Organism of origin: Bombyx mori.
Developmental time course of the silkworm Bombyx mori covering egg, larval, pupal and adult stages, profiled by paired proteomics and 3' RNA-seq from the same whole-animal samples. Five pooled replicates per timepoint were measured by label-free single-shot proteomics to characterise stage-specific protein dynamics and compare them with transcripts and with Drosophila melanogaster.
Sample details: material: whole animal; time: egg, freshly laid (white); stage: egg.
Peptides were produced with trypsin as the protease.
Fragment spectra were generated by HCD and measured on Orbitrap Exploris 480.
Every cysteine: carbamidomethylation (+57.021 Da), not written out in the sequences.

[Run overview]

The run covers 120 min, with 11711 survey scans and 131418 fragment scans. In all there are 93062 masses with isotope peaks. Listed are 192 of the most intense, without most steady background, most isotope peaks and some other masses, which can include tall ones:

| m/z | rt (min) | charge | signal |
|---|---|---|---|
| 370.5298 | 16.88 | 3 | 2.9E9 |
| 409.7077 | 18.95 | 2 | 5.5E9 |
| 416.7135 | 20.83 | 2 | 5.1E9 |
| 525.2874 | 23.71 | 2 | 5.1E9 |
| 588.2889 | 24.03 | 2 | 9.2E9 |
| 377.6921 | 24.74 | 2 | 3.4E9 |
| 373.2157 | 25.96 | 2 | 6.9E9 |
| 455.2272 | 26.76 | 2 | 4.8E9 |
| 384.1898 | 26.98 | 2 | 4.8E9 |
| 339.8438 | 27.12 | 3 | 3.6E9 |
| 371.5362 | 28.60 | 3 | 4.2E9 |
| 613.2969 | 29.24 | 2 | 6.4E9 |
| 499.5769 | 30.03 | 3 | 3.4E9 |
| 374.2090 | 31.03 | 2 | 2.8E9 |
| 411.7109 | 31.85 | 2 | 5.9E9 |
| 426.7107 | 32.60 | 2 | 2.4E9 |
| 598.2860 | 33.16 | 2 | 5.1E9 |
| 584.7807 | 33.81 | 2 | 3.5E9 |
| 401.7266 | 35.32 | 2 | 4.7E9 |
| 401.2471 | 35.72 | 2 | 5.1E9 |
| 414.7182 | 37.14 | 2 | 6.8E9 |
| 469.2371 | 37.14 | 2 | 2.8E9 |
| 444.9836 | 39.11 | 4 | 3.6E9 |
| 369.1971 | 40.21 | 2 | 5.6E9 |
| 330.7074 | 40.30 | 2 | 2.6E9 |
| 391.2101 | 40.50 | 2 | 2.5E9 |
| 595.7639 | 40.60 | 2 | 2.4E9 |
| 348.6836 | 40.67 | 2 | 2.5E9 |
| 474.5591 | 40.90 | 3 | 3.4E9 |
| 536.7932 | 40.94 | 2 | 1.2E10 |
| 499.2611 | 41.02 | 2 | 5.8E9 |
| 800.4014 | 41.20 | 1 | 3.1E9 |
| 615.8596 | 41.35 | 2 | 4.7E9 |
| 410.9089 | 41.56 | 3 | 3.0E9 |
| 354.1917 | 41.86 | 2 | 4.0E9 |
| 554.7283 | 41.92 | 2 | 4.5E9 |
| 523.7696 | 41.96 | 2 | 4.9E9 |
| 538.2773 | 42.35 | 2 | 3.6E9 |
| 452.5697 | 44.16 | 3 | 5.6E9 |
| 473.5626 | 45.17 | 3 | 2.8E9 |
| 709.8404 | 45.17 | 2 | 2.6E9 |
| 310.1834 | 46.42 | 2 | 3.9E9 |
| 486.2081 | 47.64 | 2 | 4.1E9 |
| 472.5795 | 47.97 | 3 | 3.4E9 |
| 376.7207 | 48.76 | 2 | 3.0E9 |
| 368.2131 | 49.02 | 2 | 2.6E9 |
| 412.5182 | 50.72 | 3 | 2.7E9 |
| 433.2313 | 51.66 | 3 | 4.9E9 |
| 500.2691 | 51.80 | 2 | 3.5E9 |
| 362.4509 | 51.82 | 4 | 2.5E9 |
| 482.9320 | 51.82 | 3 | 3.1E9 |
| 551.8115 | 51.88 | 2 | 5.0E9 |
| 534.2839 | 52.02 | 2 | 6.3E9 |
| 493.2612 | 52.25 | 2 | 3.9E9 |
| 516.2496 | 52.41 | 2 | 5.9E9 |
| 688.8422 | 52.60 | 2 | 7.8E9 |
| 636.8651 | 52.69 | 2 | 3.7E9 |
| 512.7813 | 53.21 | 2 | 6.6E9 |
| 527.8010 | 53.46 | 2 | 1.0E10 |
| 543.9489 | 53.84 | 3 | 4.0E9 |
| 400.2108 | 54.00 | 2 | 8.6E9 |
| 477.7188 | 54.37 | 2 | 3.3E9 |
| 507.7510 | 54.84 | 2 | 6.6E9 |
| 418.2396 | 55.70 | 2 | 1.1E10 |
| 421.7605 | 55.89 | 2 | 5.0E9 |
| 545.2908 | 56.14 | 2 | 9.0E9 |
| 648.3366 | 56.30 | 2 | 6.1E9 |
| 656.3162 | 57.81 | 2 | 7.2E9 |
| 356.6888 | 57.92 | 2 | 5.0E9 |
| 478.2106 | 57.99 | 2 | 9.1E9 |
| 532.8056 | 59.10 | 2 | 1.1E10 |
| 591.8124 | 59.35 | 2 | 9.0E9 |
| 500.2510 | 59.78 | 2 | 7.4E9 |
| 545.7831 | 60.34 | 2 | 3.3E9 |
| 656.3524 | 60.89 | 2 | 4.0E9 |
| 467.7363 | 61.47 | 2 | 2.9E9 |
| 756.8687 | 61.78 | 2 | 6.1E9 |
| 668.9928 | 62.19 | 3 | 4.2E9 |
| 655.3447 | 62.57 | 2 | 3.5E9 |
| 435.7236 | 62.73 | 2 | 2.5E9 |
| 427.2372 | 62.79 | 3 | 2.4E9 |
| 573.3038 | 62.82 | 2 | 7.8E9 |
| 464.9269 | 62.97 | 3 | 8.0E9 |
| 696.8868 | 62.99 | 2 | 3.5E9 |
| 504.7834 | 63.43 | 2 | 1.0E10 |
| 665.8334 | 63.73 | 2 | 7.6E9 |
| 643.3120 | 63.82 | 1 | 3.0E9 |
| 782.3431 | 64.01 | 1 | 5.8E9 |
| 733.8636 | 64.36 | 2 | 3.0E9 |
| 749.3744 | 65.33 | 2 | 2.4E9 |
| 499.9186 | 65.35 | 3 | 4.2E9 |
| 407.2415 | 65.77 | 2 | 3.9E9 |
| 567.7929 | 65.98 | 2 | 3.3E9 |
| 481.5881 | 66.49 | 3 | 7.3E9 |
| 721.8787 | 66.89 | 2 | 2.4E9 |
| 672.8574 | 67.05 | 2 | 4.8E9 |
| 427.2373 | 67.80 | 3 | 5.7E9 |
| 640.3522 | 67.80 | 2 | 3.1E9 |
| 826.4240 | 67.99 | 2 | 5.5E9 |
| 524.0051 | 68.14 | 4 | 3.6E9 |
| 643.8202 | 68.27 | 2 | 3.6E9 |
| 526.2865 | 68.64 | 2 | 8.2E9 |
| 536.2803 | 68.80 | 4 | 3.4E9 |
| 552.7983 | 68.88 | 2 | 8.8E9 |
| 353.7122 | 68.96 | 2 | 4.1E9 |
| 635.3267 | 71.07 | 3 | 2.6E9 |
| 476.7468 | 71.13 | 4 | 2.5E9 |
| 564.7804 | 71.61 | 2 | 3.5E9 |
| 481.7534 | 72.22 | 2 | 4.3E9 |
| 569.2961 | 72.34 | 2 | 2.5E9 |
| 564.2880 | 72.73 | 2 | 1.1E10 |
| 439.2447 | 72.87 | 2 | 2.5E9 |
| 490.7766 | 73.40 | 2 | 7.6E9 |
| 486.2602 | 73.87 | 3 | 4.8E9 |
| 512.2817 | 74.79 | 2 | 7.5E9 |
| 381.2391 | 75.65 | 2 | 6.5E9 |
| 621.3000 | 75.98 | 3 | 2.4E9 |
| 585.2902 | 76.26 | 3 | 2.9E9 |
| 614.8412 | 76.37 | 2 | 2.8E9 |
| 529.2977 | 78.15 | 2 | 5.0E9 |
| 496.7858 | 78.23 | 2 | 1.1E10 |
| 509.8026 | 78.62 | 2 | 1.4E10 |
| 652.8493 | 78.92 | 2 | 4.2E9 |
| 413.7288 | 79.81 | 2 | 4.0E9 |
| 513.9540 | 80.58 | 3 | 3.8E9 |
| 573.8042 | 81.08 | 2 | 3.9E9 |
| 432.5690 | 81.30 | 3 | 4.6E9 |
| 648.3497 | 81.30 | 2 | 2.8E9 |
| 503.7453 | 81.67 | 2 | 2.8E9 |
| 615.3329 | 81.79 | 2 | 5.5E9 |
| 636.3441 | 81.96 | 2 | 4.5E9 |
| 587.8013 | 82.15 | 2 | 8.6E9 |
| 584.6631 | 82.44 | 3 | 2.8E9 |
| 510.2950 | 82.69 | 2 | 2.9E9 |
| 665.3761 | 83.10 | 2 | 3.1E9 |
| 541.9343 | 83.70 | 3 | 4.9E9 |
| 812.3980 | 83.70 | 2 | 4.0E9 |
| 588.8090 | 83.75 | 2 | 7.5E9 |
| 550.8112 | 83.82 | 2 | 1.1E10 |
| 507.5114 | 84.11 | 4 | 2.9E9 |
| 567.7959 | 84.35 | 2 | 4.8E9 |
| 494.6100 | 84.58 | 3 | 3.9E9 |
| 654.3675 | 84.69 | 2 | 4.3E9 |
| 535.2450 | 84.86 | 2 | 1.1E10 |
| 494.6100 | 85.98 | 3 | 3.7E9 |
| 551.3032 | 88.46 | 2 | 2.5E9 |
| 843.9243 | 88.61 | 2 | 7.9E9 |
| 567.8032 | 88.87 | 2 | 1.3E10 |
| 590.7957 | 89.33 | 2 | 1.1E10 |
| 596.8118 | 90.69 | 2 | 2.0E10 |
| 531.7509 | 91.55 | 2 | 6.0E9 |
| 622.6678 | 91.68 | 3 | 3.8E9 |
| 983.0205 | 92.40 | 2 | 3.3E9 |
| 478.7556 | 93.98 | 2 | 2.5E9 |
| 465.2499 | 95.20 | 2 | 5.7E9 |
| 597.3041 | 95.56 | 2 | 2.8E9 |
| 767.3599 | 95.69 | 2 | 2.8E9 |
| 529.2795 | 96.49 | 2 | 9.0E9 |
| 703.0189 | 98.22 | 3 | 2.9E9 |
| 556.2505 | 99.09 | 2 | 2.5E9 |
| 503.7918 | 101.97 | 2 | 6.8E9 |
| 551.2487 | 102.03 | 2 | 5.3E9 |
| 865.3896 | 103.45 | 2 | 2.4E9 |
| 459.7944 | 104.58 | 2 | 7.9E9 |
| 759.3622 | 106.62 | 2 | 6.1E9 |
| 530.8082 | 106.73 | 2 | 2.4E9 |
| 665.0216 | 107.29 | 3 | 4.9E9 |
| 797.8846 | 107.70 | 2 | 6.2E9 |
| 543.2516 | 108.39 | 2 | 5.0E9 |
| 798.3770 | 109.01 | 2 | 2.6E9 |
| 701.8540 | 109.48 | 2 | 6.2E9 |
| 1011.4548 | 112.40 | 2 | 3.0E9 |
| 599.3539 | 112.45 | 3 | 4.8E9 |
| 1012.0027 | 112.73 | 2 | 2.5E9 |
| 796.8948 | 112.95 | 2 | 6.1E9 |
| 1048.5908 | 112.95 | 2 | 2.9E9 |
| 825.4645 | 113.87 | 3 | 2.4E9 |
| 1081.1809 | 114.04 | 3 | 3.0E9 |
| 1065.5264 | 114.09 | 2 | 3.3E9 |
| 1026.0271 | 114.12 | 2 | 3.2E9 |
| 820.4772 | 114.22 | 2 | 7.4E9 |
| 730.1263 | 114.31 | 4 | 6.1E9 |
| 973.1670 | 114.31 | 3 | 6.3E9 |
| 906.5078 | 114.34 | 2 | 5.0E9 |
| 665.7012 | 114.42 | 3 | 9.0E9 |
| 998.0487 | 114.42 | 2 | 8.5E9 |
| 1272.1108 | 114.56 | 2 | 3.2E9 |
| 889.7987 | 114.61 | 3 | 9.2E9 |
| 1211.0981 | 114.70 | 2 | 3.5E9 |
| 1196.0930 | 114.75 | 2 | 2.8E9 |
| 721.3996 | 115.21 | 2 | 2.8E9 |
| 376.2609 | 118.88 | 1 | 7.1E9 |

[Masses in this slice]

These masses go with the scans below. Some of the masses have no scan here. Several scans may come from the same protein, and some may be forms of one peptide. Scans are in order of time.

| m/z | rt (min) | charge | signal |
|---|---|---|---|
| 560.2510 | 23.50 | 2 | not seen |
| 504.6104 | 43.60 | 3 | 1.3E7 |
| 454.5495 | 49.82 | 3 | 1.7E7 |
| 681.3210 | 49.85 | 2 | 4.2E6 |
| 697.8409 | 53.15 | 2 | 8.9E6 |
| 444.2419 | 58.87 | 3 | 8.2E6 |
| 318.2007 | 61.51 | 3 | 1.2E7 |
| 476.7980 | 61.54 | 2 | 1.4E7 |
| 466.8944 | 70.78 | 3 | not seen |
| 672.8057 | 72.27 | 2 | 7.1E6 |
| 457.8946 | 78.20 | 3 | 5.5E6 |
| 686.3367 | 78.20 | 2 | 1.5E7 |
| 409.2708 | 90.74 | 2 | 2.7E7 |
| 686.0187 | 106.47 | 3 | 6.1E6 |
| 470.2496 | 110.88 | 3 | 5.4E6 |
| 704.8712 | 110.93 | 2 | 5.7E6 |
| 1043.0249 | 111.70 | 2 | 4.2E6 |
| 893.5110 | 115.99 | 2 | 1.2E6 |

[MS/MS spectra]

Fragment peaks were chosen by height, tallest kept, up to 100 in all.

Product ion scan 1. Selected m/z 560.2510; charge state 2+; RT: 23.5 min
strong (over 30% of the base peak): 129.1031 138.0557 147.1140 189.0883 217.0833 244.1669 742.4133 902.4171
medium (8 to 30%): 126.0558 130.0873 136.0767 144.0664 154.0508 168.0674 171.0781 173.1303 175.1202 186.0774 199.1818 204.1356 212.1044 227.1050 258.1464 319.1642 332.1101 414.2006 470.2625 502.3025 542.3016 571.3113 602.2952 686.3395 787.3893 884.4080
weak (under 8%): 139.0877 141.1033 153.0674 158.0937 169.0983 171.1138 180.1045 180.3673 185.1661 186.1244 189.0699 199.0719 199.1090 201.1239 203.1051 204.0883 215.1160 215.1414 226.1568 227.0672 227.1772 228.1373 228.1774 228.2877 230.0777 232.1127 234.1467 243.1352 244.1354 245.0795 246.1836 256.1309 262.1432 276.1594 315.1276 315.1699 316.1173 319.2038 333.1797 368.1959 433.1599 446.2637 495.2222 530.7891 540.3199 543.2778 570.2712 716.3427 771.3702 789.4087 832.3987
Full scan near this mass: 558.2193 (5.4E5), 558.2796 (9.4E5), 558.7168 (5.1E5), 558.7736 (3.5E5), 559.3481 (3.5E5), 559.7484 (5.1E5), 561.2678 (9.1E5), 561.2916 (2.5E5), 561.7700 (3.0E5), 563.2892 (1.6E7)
Sequence: SEDTDTPEPK as its M+1 isotope
Est. probability: 0.99
From: Ran-specific GTPase-activating protein (732903, Q1HQ76)
Identified fragments: 129.1031 [y(1)-H2O+], 130.0873 [y(1)-NH3+], 147.1140 [y(1)+], 189.0883 [a(2)+], 199.0719 [b(2)-H2O+], 217.0833 [b(2)+], 226.1568 [y(2)-H2O+], 244.1669 [y(2)+], 332.1101 [b(3)+], 433.1599 [b(4)+], 470.2625 [y(4)+], 571.3113 [y(5)+], 686.3395 [y(6)+], 787.3893 [y(7)+], 884.4080 [y(8)-H2O+], 902.4171 [y(8)+]

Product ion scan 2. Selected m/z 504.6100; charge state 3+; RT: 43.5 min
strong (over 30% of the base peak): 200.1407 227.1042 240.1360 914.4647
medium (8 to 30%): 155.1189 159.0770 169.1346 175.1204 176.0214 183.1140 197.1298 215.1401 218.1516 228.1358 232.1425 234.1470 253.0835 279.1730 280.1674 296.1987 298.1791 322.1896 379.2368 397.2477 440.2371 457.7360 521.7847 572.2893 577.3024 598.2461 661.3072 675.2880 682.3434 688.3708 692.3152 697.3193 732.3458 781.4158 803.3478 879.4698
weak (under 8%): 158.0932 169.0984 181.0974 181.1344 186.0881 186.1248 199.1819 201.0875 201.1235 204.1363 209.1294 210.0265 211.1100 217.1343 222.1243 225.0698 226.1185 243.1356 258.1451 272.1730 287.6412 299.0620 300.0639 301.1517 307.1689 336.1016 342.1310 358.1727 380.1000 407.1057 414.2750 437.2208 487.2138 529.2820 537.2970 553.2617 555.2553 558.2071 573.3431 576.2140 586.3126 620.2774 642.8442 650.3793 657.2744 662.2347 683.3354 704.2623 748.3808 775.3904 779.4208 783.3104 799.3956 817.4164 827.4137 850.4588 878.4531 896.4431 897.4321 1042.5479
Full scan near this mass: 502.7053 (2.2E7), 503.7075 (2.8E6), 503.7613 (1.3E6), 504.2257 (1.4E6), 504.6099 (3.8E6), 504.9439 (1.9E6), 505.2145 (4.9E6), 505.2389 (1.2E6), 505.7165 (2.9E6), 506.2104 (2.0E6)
Sequence: NLIEKPEDQQVAK
Est. probability: 0.99
From: V-type proton ATPase subunit H (733031, Q1HPJ9)
Identified fragments: 200.1407 [a(2)+], 201.1235 [y(2)-NH3+], 211.1100 [b(2)-NH3+], 218.1516 [y(2)+], 228.1358 [b(2)+], 342.1310 [int. PED], 457.7360 [y(8)++], 521.7847 [y(9)++], 573.3431 [y(5)+], 577.3024 [y(10)-H2O++], 586.3126 [y(10)++], 642.8442 [y(11)++], 688.3708 [y(6)+], 697.3193 [int. PEDQQV], 799.3956 [y(7)-H2O+], 817.4164 [y(7)+], 896.4431 [y(8)-H2O+], 897.4321 [y(8)-NH3+], 914.4647 [y(8)+], 1042.5479 [y(9)+]

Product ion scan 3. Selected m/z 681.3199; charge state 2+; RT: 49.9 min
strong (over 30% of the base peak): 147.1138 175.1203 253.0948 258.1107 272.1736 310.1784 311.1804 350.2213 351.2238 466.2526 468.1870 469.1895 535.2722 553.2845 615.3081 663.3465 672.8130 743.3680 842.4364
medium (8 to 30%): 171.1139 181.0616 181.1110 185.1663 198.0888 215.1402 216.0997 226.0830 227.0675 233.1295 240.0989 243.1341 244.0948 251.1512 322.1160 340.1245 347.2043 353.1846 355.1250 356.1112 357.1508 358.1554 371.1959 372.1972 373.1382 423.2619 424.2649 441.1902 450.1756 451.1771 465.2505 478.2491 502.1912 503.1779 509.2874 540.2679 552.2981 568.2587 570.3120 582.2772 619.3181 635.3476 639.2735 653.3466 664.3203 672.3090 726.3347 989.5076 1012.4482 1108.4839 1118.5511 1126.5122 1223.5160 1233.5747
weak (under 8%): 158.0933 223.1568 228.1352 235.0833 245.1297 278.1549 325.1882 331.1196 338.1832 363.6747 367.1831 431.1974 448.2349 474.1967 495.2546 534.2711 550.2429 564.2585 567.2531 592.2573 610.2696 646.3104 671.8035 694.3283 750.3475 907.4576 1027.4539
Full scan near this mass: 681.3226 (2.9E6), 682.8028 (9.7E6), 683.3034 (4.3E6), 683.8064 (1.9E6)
Sequence: QDEFVQHMTAR
Est. probability: 0.99
From: V-type proton ATPase subunit H (733031, Q1HPJ9)
Identified fragments: 158.0933 [y(1)-NH3+], 175.1203 [y(1)+], 216.0997 [a(2)+], 226.0830 [b(2)-H2O+], 227.0675 [b(2)-NH3+], 244.0948 [b(2)+], 347.2043 [y(3)+], 355.1250 [b(3)-H2O+], 356.1112 [b(3)-NH3+], 363.6747 [y(6)-NH3++], 373.1382 [b(3)+], 478.2491 [y(4)+], 495.2546 [y(8)++], 503.1779 [b(4)-NH3+], 615.3081 [y(5)+], 672.8130 [precursor-NH3++], 726.3347 [y(6)-NH3+], 743.3680 [y(6)+], 842.4364 [y(7)+], 989.5076 [y(8)+], 1118.5511 [y(9)+], 1233.5747 [y(10)+]

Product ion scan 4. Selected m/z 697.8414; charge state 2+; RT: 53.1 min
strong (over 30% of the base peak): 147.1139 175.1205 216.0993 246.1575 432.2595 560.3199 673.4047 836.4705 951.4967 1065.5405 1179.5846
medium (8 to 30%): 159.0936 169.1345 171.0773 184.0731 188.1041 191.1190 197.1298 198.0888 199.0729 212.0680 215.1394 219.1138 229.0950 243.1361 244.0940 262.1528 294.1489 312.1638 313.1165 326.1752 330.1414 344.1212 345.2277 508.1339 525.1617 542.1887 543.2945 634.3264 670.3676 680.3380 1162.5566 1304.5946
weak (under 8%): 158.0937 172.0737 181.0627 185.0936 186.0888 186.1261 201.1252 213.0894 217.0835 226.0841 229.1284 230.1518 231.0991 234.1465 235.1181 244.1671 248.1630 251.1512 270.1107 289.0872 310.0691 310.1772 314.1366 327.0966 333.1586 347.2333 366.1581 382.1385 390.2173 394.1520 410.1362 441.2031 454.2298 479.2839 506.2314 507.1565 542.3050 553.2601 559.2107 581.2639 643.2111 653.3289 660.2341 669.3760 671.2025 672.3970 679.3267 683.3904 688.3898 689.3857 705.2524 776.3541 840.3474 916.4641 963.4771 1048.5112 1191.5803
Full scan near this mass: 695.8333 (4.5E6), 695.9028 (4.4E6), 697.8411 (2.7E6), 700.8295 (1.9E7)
Sequence: TNNNDYIQSVAR
Est. probability: 0.99
From: V-type proton ATPase subunit H (733031, Q1HPJ9)
Identified fragments: 158.0937 [y(1)-NH3+], 175.1205 [y(1)+], 188.1041 [a(2)+], 198.0888 [b(2)-H2O+], 199.0729 [b(2)-NH3+], 216.0993 [b(2)+], 229.0950 [int. NN], 229.1284 [y(2)-NH3+], 246.1575 [y(2)+], 313.1165 [b(3)-NH3+], 330.1414 [b(3)+], 344.1212 [int. NND], 345.2277 [y(3)+], 432.2595 [y(4)+], 506.2314 [int. NDYI], 542.1887 [b(5)-NH3+], 542.3050 [y(5)-H2O+], 543.2945 [y(5)-NH3+], 559.2107 [b(5)+], 560.3199 [y(5)+], 673.4047 [y(6)+], 705.2524 [b(6)-NH3+], 836.4705 [y(7)+], 951.4967 [y(8)+], 1048.5112 [y(9)-NH3+], 1065.5405 [y(9)+], 1162.5566 [y(10)-NH3+], 1179.5846 [y(10)+]

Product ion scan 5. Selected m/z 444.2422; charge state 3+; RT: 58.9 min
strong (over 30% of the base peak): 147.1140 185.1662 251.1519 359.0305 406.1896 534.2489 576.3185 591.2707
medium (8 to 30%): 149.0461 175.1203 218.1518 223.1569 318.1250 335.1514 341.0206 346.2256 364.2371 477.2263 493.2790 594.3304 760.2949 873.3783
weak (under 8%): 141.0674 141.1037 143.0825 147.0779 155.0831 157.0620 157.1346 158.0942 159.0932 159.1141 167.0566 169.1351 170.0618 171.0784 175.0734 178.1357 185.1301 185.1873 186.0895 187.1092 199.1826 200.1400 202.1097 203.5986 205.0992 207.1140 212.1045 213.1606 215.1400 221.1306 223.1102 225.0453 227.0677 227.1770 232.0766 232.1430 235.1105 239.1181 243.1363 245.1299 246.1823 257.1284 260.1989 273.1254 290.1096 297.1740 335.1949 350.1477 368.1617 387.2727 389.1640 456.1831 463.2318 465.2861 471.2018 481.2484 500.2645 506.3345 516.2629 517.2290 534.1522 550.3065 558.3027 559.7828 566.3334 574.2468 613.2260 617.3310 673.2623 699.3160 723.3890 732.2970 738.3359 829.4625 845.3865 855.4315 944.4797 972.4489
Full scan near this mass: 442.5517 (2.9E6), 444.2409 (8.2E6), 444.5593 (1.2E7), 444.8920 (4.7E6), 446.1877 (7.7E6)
Sequence: LVSSDGHEFIVK
Est. probability: 0.90
From: Elongin-C (732948, A0A8R2HSB7)
Identified fragments: 147.1140 [y(1)+], 185.1662 [a(2)+], 213.1606 [b(2)+], 246.1823 [y(2)+], 506.3345 [y(4)+], 516.2629 [y(9)++], 559.7828 [y(10)++], 829.4625 [y(7)+], 944.4797 [y(8)+], 972.4489 [b(9)+]
Likely interfering peptide: HLIETFGGAACR/3 at m/z 444.56, with 175.1203 [y(1)+], 251.1519 [b(2)+], 335.1514 [y(2)+], 364.2371 [b(3)+], 406.1896 [y(3)+], 477.2263 [y(4)+], 493.2790 [b(4)+], 534.2489 [y(5)+], 591.2707 [y(6)+], 594.3304 [b(5)+], 738.3359 [y(7)+]

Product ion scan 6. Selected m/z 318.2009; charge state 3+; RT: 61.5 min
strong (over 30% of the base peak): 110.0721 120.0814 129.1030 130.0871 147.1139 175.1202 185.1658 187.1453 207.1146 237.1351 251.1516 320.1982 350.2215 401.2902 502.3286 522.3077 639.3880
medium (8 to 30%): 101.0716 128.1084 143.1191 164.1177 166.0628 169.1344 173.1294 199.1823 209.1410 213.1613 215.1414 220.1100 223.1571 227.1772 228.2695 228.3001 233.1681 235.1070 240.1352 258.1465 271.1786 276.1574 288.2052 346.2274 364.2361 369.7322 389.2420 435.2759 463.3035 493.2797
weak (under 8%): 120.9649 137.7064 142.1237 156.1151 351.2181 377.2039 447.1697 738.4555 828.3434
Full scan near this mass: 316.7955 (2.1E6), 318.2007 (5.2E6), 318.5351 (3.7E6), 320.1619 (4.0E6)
Sequence: TLVHLLEK
Est. probability: 0.99
From: V-type proton ATPase subunit H (733031, Q1HPJ9)
Identified fragments: 110.0721 [immonium H], 129.1030 [y(1)-H2O+], 130.0871 [y(1)-NH3+], 147.1139 [y(1)+], 187.1453 [a(2)+], 215.1414 [b(2)+], 258.1465 [y(2)-H2O+], 276.1574 [y(2)+], 320.1982 [y(5)++], 350.2215 [int. LVH], 364.2361 [int. HLL], 369.7322 [y(6)++], 389.2420 [y(3)+], 463.3035 [int. LVHL], 493.2797 [int. HLLE], 502.3286 [y(4)+], 639.3880 [y(5)+], 738.4555 [y(6)+]

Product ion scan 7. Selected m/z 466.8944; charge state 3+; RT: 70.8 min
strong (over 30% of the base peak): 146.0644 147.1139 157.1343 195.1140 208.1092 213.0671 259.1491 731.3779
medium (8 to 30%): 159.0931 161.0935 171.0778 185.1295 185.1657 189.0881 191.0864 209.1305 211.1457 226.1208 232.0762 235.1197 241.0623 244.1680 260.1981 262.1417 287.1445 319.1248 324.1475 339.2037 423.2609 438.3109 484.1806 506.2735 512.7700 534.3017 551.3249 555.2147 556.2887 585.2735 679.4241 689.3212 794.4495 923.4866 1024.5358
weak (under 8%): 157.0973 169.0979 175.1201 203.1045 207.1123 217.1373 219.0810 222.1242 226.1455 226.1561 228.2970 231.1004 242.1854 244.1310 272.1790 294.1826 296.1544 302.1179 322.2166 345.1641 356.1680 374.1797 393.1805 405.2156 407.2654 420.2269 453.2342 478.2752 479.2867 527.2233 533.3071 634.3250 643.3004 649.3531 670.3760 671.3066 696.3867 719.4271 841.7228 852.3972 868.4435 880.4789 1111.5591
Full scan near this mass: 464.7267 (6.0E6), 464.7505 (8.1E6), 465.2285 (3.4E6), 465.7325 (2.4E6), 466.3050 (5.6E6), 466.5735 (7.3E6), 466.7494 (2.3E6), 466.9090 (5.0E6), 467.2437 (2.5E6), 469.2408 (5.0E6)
Sequence: LACWHPQLMDK
Est. probability: 0.99
From: V-type proton ATPase subunit H (733031, Q1HPJ9)
Identified fragments: 147.1139 [y(1)+], 157.1343 [a(2)+], 159.0931 [immonium W], 185.1295 [b(2)+], 244.1310 [y(2)-H2O+], 262.1417 [y(2)+], 339.2037 [int. PQL], 345.1641 [b(3)+], 374.1797 [b(6)-H2O++], 393.1805 [y(3)+], 484.1806 [int. CWH], 506.2735 [y(4)+], 555.2147 [int. ACWH], 585.2735 [int. PQLMD], 634.3250 [y(5)+], 643.3004 [y(10)++], 731.3779 [y(6)+], 868.4435 [y(7)+]

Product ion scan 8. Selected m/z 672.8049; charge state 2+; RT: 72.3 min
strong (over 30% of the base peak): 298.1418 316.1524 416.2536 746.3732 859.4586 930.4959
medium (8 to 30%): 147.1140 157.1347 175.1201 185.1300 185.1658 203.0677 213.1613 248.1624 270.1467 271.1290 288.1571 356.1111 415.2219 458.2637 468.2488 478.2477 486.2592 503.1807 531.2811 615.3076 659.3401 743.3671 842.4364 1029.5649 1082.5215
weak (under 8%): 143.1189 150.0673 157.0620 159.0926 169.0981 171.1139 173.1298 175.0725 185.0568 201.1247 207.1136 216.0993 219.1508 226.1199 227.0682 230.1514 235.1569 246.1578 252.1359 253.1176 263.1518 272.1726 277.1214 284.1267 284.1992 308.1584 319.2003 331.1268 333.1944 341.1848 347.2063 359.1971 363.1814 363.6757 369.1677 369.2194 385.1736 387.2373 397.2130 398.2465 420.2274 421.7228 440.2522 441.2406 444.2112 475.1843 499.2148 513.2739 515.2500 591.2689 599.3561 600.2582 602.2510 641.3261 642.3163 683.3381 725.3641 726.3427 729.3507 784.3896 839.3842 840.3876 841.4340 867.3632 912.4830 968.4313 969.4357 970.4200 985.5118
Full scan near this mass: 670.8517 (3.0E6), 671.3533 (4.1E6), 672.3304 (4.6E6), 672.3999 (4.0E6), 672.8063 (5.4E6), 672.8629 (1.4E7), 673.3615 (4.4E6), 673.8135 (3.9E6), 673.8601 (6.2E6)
Compared with scan 3, this peptide measures about 17.03 Da lighter. Recurring here: scan 3's y(1)+, y(3)+, y(4)+, y(5)+, y(6)+ and y(7)+. Shifted by that mass: that scan's b(2)+ to 227.0682, b(3)+ to 356.1111.
Sequence: (-17.03)-QDEFVQHMTAR
Est. probability: 0.90
From: V-type proton ATPase subunit H (733031, Q1HPJ9)
Identified fragments: 175.1201 [y(1)+], 227.0682 [b(2)+], 246.1578 [y(2)+], 308.1584 [y(5)++], 347.2063 [y(3)+], 356.1111 [b(3)+], 363.1814 [y(6)-H2O++], 363.6757 [y(6)-NH3++], 421.7228 [y(7)++], 475.1843 [a(4)+], 478.2477 [y(4)+], 503.1807 [b(4)+], 602.2510 [b(5)+], 615.3076 [y(5)+], 726.3427 [y(6)-NH3+], 743.3671 [y(6)+], 842.4364 [y(7)+], 867.3632 [b(7)+]
Likely interfering peptide: DSLVAISQDPATK/2 at m/z 672.86, with 147.1140 [y(1)+], 203.0677 [b(2)+], 248.1624 [y(2)+], 316.1524 [b(3)+], 319.2003 [y(3)+], 415.2219 [b(4)+], 416.2536 [y(4)+], 486.2592 [b(5)+], 531.2811 [y(5)+], 659.3401 [y(6)+], 746.3732 [y(7)+], 859.4586 [y(8)+], 930.4959 [y(9)+], 1029.5649 [y(10)+]

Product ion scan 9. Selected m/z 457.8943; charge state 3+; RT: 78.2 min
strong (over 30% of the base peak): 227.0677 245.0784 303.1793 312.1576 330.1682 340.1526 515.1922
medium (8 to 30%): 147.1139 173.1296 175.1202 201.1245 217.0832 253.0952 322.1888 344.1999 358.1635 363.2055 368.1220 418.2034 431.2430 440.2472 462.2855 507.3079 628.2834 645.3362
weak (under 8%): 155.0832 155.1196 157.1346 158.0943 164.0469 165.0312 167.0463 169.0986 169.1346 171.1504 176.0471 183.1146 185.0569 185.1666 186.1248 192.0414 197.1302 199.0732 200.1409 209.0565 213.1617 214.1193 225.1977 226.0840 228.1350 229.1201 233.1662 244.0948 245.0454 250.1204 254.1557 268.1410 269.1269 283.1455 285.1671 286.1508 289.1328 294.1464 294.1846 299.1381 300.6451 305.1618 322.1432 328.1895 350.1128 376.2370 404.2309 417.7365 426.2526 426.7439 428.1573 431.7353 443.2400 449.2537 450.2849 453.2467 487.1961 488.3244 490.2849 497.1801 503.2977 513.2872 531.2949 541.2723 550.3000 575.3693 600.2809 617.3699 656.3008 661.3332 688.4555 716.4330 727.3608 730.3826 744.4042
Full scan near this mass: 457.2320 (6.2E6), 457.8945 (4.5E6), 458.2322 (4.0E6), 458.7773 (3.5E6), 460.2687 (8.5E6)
Sequence: DHDFIVNLDQR
Est. probability: 0.99
From: V-type proton ATPase subunit H (733031, Q1HPJ9)
Identified fragments: 158.0943 [y(1)-NH3+], 175.1202 [y(1)+], 253.0952 [b(2)+], 285.1671 [y(2)-H2O+], 286.1508 [y(2)-NH3+], 303.1793 [y(2)+], 350.1128 [b(3)-H2O+], 368.1220 [b(3)+], 418.2034 [y(3)+], 487.1961 [a(4)+], 497.1801 [b(4)-H2O+], 513.2872 [y(4)-H2O+], 515.1922 [b(4)+], 531.2949 [y(4)+], 600.2809 [a(5)+], 628.2834 [b(5)+], 645.3362 [y(5)+], 744.4042 [y(6)+]

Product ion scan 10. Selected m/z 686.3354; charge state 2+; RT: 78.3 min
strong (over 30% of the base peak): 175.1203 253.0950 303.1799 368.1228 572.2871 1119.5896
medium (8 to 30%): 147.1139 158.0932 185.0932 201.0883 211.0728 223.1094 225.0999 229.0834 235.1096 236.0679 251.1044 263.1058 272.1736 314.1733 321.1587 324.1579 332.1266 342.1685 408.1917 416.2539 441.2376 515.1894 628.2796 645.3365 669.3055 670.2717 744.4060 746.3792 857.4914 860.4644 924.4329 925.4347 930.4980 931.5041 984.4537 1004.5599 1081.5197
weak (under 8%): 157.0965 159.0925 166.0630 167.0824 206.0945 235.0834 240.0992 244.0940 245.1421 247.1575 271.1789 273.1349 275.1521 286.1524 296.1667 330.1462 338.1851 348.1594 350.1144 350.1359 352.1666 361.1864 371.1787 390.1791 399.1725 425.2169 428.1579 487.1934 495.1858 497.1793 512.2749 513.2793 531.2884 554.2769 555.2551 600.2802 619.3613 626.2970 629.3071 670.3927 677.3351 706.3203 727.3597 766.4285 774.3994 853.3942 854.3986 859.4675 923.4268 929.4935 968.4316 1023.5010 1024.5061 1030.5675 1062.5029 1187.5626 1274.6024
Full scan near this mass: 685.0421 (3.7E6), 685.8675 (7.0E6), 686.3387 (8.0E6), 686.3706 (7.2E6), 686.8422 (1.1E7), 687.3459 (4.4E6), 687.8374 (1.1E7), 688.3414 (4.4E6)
Same neutral mass as scan 9, in a different charge state and at about the same time. Shared peaks include that scan's b(3)+, b(4)+, b(5)+, y(1)+, y(2)+, y(4)+, y(5)+ and y(6)+.
Sequence: DHDFIVNLDQR
Est. probability: 0.90
From: V-type proton ATPase subunit H (733031, Q1HPJ9)
Identified fragments: 158.0932 [y(1)-NH3+], 175.1203 [y(1)+], 225.0999 [a(2)+], 235.0834 [b(2)-H2O+], 253.0950 [b(2)+], 286.1524 [y(2)-NH3+], 303.1799 [y(2)+], 350.1144 [b(3)-H2O+], 368.1228 [b(3)+], 487.1934 [a(4)+], 497.1793 [b(4)-H2O+], 513.2793 [y(4)-H2O+], 515.1894 [b(4)+], 531.2884 [y(4)+], 600.2802 [a(5)+], 628.2796 [b(5)+], 645.3365 [y(5)+], 677.3351 [precursor-H2O++], 744.4060 [y(6)+], 857.4914 [y(7)+], 1004.5599 [y(8)+], 1119.5896 [y(9)+]

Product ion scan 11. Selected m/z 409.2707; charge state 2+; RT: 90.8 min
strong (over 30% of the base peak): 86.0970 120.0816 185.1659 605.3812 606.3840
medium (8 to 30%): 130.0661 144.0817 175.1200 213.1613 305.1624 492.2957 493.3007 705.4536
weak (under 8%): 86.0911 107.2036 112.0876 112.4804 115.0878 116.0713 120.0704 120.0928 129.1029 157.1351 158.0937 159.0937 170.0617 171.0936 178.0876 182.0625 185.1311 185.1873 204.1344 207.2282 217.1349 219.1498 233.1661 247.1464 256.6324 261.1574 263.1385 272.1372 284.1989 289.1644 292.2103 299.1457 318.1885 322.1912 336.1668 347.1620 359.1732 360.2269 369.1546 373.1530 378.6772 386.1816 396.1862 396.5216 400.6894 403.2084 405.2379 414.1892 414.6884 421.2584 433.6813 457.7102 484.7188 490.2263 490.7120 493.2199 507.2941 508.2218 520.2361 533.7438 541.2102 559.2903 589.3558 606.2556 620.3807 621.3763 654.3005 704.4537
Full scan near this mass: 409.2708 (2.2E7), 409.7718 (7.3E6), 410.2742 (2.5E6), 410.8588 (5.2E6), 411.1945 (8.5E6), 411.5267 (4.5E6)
Sequence: IVLAVFR
Est. probability: 0.99
From: V-type proton ATPase subunit H (733031, Q1HPJ9)
Identified fragments: 86.0970 [immonium L/I], 112.0876 [immonium R-NH3], 120.0816 [immonium F], 157.1351 [int. LA-CO], 158.0937 [y(1)-NH3+], 175.1200 [y(1)+], 185.1311 [int. LA], 185.1659 [a(2)+], 213.1613 [b(2)+], 219.1498 [int. VF-CO], 247.1464 [int. VF], 284.1989 [int. VLA], 305.1624 [y(2)-NH3+], 322.1912 [y(2)+], 421.2584 [y(3)+], 492.2957 [y(4)+], 605.3812 [y(5)+], 704.4537 [y(6)+]

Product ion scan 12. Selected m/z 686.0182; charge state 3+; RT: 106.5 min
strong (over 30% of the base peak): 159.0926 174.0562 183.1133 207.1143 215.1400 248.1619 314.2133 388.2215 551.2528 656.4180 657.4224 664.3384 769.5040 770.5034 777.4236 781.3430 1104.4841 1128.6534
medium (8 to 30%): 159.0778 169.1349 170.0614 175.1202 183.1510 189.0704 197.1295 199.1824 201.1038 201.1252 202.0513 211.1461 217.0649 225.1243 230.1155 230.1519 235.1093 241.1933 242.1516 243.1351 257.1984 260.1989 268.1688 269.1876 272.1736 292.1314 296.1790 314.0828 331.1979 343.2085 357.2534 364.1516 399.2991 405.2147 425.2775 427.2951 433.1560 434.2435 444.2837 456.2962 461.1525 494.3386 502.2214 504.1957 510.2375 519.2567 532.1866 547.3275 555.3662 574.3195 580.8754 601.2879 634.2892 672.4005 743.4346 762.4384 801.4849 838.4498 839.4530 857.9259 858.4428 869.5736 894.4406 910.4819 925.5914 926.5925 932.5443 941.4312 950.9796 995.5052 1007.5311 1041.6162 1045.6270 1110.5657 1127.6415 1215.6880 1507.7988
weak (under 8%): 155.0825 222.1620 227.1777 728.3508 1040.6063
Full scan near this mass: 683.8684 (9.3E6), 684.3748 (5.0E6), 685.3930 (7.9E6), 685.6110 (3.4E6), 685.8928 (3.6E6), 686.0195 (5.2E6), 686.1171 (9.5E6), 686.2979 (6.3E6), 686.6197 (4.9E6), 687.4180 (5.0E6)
Sequence: no reliable match

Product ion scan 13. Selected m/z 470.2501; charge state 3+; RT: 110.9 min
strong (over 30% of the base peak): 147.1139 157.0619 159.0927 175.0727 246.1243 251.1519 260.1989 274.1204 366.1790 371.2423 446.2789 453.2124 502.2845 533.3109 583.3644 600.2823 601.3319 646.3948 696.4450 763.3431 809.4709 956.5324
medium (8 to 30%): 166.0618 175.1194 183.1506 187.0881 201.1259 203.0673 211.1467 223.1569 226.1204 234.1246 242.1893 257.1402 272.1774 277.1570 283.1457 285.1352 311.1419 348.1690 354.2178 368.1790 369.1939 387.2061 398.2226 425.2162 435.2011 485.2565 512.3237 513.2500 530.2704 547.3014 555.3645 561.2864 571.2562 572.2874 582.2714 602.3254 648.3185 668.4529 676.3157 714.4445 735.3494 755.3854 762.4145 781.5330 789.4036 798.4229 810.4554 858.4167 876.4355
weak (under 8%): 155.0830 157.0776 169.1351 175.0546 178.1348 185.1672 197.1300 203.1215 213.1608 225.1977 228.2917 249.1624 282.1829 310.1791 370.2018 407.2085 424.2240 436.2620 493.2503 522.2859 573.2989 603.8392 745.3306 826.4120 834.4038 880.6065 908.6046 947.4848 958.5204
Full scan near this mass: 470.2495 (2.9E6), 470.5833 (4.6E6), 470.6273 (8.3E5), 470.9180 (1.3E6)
Sequence: SDLHFYLSWLK
Est. probability: 0.99
From: V-type proton ATPase subunit H (733031, Q1HPJ9)
Identified fragments: 147.1139 [y(1)+], 159.0927 [immonium W], 175.0727 [a(2)+], 203.0673 [b(2)+], 242.1893 [y(2)-H2O+], 260.1989 [y(2)+], 366.1790 [int. DLH], 369.1939 [int. LSW-H2O], 387.2061 [int. LSW], 398.2226 [int. LHF], 424.2240 [int. FYL], 425.2162 [a(4)+], 435.2011 [b(4)-H2O+], 446.2789 [y(3)+], 453.2124 [b(4)+], 513.2500 [int. DLHF], 533.3109 [y(4)+], 547.3014 [y(8)++], 561.2864 [int. LHFY], 572.2874 [a(5)+], 582.2714 [b(5)-H2O+], 600.2823 [b(5)+], 603.8392 [y(9)++], 646.3948 [y(5)+], 735.3494 [a(6)+], 745.3306 [b(6)-H2O+], 763.3431 [b(6)+], 809.4709 [y(6)+], 858.4167 [b(7)-H2O+], 876.4355 [b(7)+], 956.5324 [y(7)+]

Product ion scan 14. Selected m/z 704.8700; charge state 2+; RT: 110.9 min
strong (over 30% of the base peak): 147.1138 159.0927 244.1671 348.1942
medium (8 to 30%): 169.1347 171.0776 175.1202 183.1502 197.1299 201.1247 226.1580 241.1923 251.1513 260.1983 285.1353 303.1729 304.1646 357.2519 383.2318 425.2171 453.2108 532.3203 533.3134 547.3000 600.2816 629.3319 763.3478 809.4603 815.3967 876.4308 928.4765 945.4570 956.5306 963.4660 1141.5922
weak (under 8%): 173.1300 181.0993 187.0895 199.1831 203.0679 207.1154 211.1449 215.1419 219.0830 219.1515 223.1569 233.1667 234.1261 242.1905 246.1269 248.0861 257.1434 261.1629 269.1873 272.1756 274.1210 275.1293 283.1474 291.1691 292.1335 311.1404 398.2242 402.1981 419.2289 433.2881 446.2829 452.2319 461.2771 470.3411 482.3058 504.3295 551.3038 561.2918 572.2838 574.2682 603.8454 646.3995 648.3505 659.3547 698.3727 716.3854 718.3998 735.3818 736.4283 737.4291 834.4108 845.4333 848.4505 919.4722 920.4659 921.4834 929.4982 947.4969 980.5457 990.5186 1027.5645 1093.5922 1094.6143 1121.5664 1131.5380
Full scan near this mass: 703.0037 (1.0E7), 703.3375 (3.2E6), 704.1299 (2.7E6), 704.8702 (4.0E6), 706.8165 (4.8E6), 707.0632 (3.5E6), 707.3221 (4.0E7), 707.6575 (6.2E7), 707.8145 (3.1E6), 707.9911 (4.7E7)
Same neutral mass as scan 13, in a different charge state and at about the same time. The peaks in common include that scan's y(2)+, y(3)+, y(4)+, y(5)+, y(6)+, y(7)+, y(8)++ and y(9)++.
Sequence: SDLHFYLSWLK
Est. probability: 0.99
From: V-type proton ATPase subunit H (733031, Q1HPJ9)
Identified fragments: 147.1138 [y(1)+], 159.0927 [immonium W], 203.0679 [b(2)+], 242.1905 [y(2)-H2O+], 260.1983 [y(2)+], 398.2242 [int. LHF], 425.2171 [a(4)+], 446.2829 [y(3)+], 453.2108 [b(4)+], 533.3134 [y(4)+], 547.3000 [y(8)++], 572.2838 [a(5)+], 600.2816 [b(5)+], 603.8454 [y(9)++], 646.3995 [y(5)+], 763.3478 [b(6)+], 809.4603 [y(6)+], 876.4308 [b(7)+], 945.4570 [b(8)-H2O+], 956.5306 [y(7)+], 963.4660 [b(8)+], 1093.5922 [y(8)+], 1131.5380 [b(9)-H2O+]

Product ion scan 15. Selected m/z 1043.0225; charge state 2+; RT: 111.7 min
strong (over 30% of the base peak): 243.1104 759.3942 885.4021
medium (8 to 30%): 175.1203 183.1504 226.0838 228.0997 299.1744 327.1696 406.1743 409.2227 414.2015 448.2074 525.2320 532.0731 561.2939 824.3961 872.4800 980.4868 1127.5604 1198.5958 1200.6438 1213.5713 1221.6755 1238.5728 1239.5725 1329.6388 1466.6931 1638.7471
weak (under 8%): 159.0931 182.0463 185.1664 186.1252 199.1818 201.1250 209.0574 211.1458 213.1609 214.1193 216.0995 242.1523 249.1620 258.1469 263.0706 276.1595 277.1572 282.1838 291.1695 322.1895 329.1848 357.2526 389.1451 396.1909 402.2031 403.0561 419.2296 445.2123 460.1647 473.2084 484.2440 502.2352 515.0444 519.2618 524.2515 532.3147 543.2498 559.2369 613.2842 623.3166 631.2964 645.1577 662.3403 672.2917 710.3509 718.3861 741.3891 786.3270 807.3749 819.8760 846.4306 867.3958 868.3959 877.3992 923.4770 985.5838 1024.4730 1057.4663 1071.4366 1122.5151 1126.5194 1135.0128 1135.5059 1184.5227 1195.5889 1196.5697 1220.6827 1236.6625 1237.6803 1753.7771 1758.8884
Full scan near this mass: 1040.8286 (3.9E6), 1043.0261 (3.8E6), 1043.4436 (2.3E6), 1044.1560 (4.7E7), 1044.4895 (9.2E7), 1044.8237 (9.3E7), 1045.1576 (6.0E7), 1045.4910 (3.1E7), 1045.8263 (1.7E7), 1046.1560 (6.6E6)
Sequence: (+42.01)-ANVSEENVSQLIPTLGDEK
Est. probability: 0.99
From: V-type proton ATPase subunit H (733031, Q1HPJ9)
Identified fragments: 228.0997 [b(2)+], 258.1469 [y(2)-H2O+], 276.1595 [y(2)+], 299.1744 [a(3)+], 327.1696 [b(3)+], 329.1848 [int. SQL], 396.1909 [b(4)-H2O+], 414.2015 [b(4)+], 448.2074 [y(4)+], 484.2440 [int. PTLGD], 525.2320 [b(5)-H2O+], 543.2498 [b(5)+], 561.2939 [y(5)+], 613.2842 [int. PTLGDE], 662.3403 [y(6)+], 672.2917 [b(6)+], 741.3891 [y(7)-H2O+], 759.3942 [y(7)+], 786.3270 [b(7)+], 867.3958 [b(8)-H2O+], 872.4800 [y(8)+], 885.4021 [b(8)+], 1213.5713 [b(11)+], 1758.8884 [y(16)+]

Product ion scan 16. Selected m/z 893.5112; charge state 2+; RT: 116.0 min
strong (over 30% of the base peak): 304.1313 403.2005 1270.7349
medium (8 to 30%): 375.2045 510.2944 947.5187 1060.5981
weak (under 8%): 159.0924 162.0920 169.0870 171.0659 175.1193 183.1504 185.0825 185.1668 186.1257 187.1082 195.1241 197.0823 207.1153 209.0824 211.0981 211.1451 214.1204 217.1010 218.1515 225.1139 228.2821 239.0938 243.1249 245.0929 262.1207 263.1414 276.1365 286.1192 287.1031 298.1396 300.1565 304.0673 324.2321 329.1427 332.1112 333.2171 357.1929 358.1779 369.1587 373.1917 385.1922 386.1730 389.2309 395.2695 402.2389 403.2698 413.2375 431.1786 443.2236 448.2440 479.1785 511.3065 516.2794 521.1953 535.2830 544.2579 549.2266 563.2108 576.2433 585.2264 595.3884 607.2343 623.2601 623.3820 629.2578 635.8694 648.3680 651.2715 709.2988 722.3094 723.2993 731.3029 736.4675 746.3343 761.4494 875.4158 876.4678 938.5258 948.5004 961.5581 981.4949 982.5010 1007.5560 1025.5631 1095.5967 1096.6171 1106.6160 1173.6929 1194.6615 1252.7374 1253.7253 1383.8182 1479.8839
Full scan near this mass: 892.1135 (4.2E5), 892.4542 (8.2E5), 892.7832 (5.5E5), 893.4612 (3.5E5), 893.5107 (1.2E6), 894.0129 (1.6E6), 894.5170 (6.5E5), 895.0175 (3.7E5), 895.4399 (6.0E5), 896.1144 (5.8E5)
Sequence: (+42.01)-FNVIPILADILSDSVK
Est. probability: 0.80
Other contenders: something unlisted, probability 0.20
From: V-type proton ATPase subunit H (733031, Q1HPJ9), if the peptide is right
Identified fragments: 162.0920 [a(1)+], 183.1504 [int. IP-CO], 186.1257 [int. NV-CO], 187.1082 [int. SV], 211.1451 [int. IP], 214.1204 [int. NV], 276.1365 [a(2)+], 286.1192 [b(2)-H2O+], 287.1031 [b(2)-NH3+], 300.1565 [int. LAD], 304.1313 [b(2)+], 324.2321 [int. IPI], 333.2171 [y(3)+], 375.2045 [a(3)+], 385.1922 [b(3)-H2O+], 386.1730 [b(3)-NH3+], 395.2695 [int. PILA], 403.2005 [b(3)+], 448.2440 [y(4)+], 510.2944 [int. PILAD], 516.2794 [b(4)+], 535.2830 [y(5)+], 623.3820 [int. PILADI], 635.8694 [y(12)++], 648.3680 [y(6)+], 761.4494 [y(7)+], 876.4678 [y(8)+], 947.5187 [y(9)+], 1007.5560 [b(9)-H2O+], 1025.5631 [b(9)+], 1060.5981 [y(10)+], 1173.6929 [y(11)+], 1252.7374 [y(12)-H2O+], 1253.7253 [y(12)-NH3+], 1270.7349 [y(12)+], 1383.8182 [y(13)+]

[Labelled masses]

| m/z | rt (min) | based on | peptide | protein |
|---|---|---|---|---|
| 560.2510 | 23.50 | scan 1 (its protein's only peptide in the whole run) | SEDTDTPEPK as its M+1 isotope | Ran-specific GTPase-activating protein (Q1HQ76) (rests on one peptide) |
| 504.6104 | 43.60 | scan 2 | NLIEKPEDQQVAK | V-type proton ATPase subunit H (Q1HPJ9) |
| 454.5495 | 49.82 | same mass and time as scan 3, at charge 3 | QDEFVQHMTAR | V-type proton ATPase subunit H (Q1HPJ9) |
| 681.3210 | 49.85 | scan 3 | QDEFVQHMTAR | V-type proton ATPase subunit H (Q1HPJ9) |
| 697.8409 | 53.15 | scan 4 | TNNNDYIQSVAR | V-type proton ATPase subunit H (Q1HPJ9) |
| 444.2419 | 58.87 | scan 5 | LVSSDGHEFIVK | Elongin-C (A0A8R2HSB7) |
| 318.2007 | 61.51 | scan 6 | TLVHLLEK | V-type proton ATPase subunit H (Q1HPJ9) |
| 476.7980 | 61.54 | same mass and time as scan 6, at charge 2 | TLVHLLEK | V-type proton ATPase subunit H (Q1HPJ9) |
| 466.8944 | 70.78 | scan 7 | LACWHPQLMDK | V-type proton ATPase subunit H (Q1HPJ9) |
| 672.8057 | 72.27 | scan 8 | (-17.03)-QDEFVQHMTAR | V-type proton ATPase subunit H (Q1HPJ9) |
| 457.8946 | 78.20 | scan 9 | DHDFIVNLDQR | V-type proton ATPase subunit H (Q1HPJ9) |
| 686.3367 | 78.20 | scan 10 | DHDFIVNLDQR | V-type proton ATPase subunit H (Q1HPJ9) |
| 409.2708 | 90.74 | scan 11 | IVLAVFR | V-type proton ATPase subunit H (Q1HPJ9) |
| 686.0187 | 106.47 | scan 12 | unknown | - |
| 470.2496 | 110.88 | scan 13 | SDLHFYLSWLK | V-type proton ATPase subunit H (Q1HPJ9) |
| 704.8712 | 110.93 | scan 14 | SDLHFYLSWLK | V-type proton ATPase subunit H (Q1HPJ9) |
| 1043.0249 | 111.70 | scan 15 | (+42.01)-ANVSEENVSQLIPTLGDEK | V-type proton ATPase subunit H (Q1HPJ9) |
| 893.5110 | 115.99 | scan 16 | (+42.01)-FNVIPILADILSDSVK (uncertain) | V-type proton ATPase subunit H (Q1HPJ9), if the peptide is right |

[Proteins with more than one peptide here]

- Scans 2, 3, 4, 6, 7, 8, 9, 10, 11, 13, 14 and 15: 9 peptides of V-type proton ATPase subunit H (733031, Q1HPJ9). These scans cover residues 2-20, 57-67, 138-148, 153-174, 179-190, 271-290 and 380-387 of its 475 residues. Scan 16 may belong here too.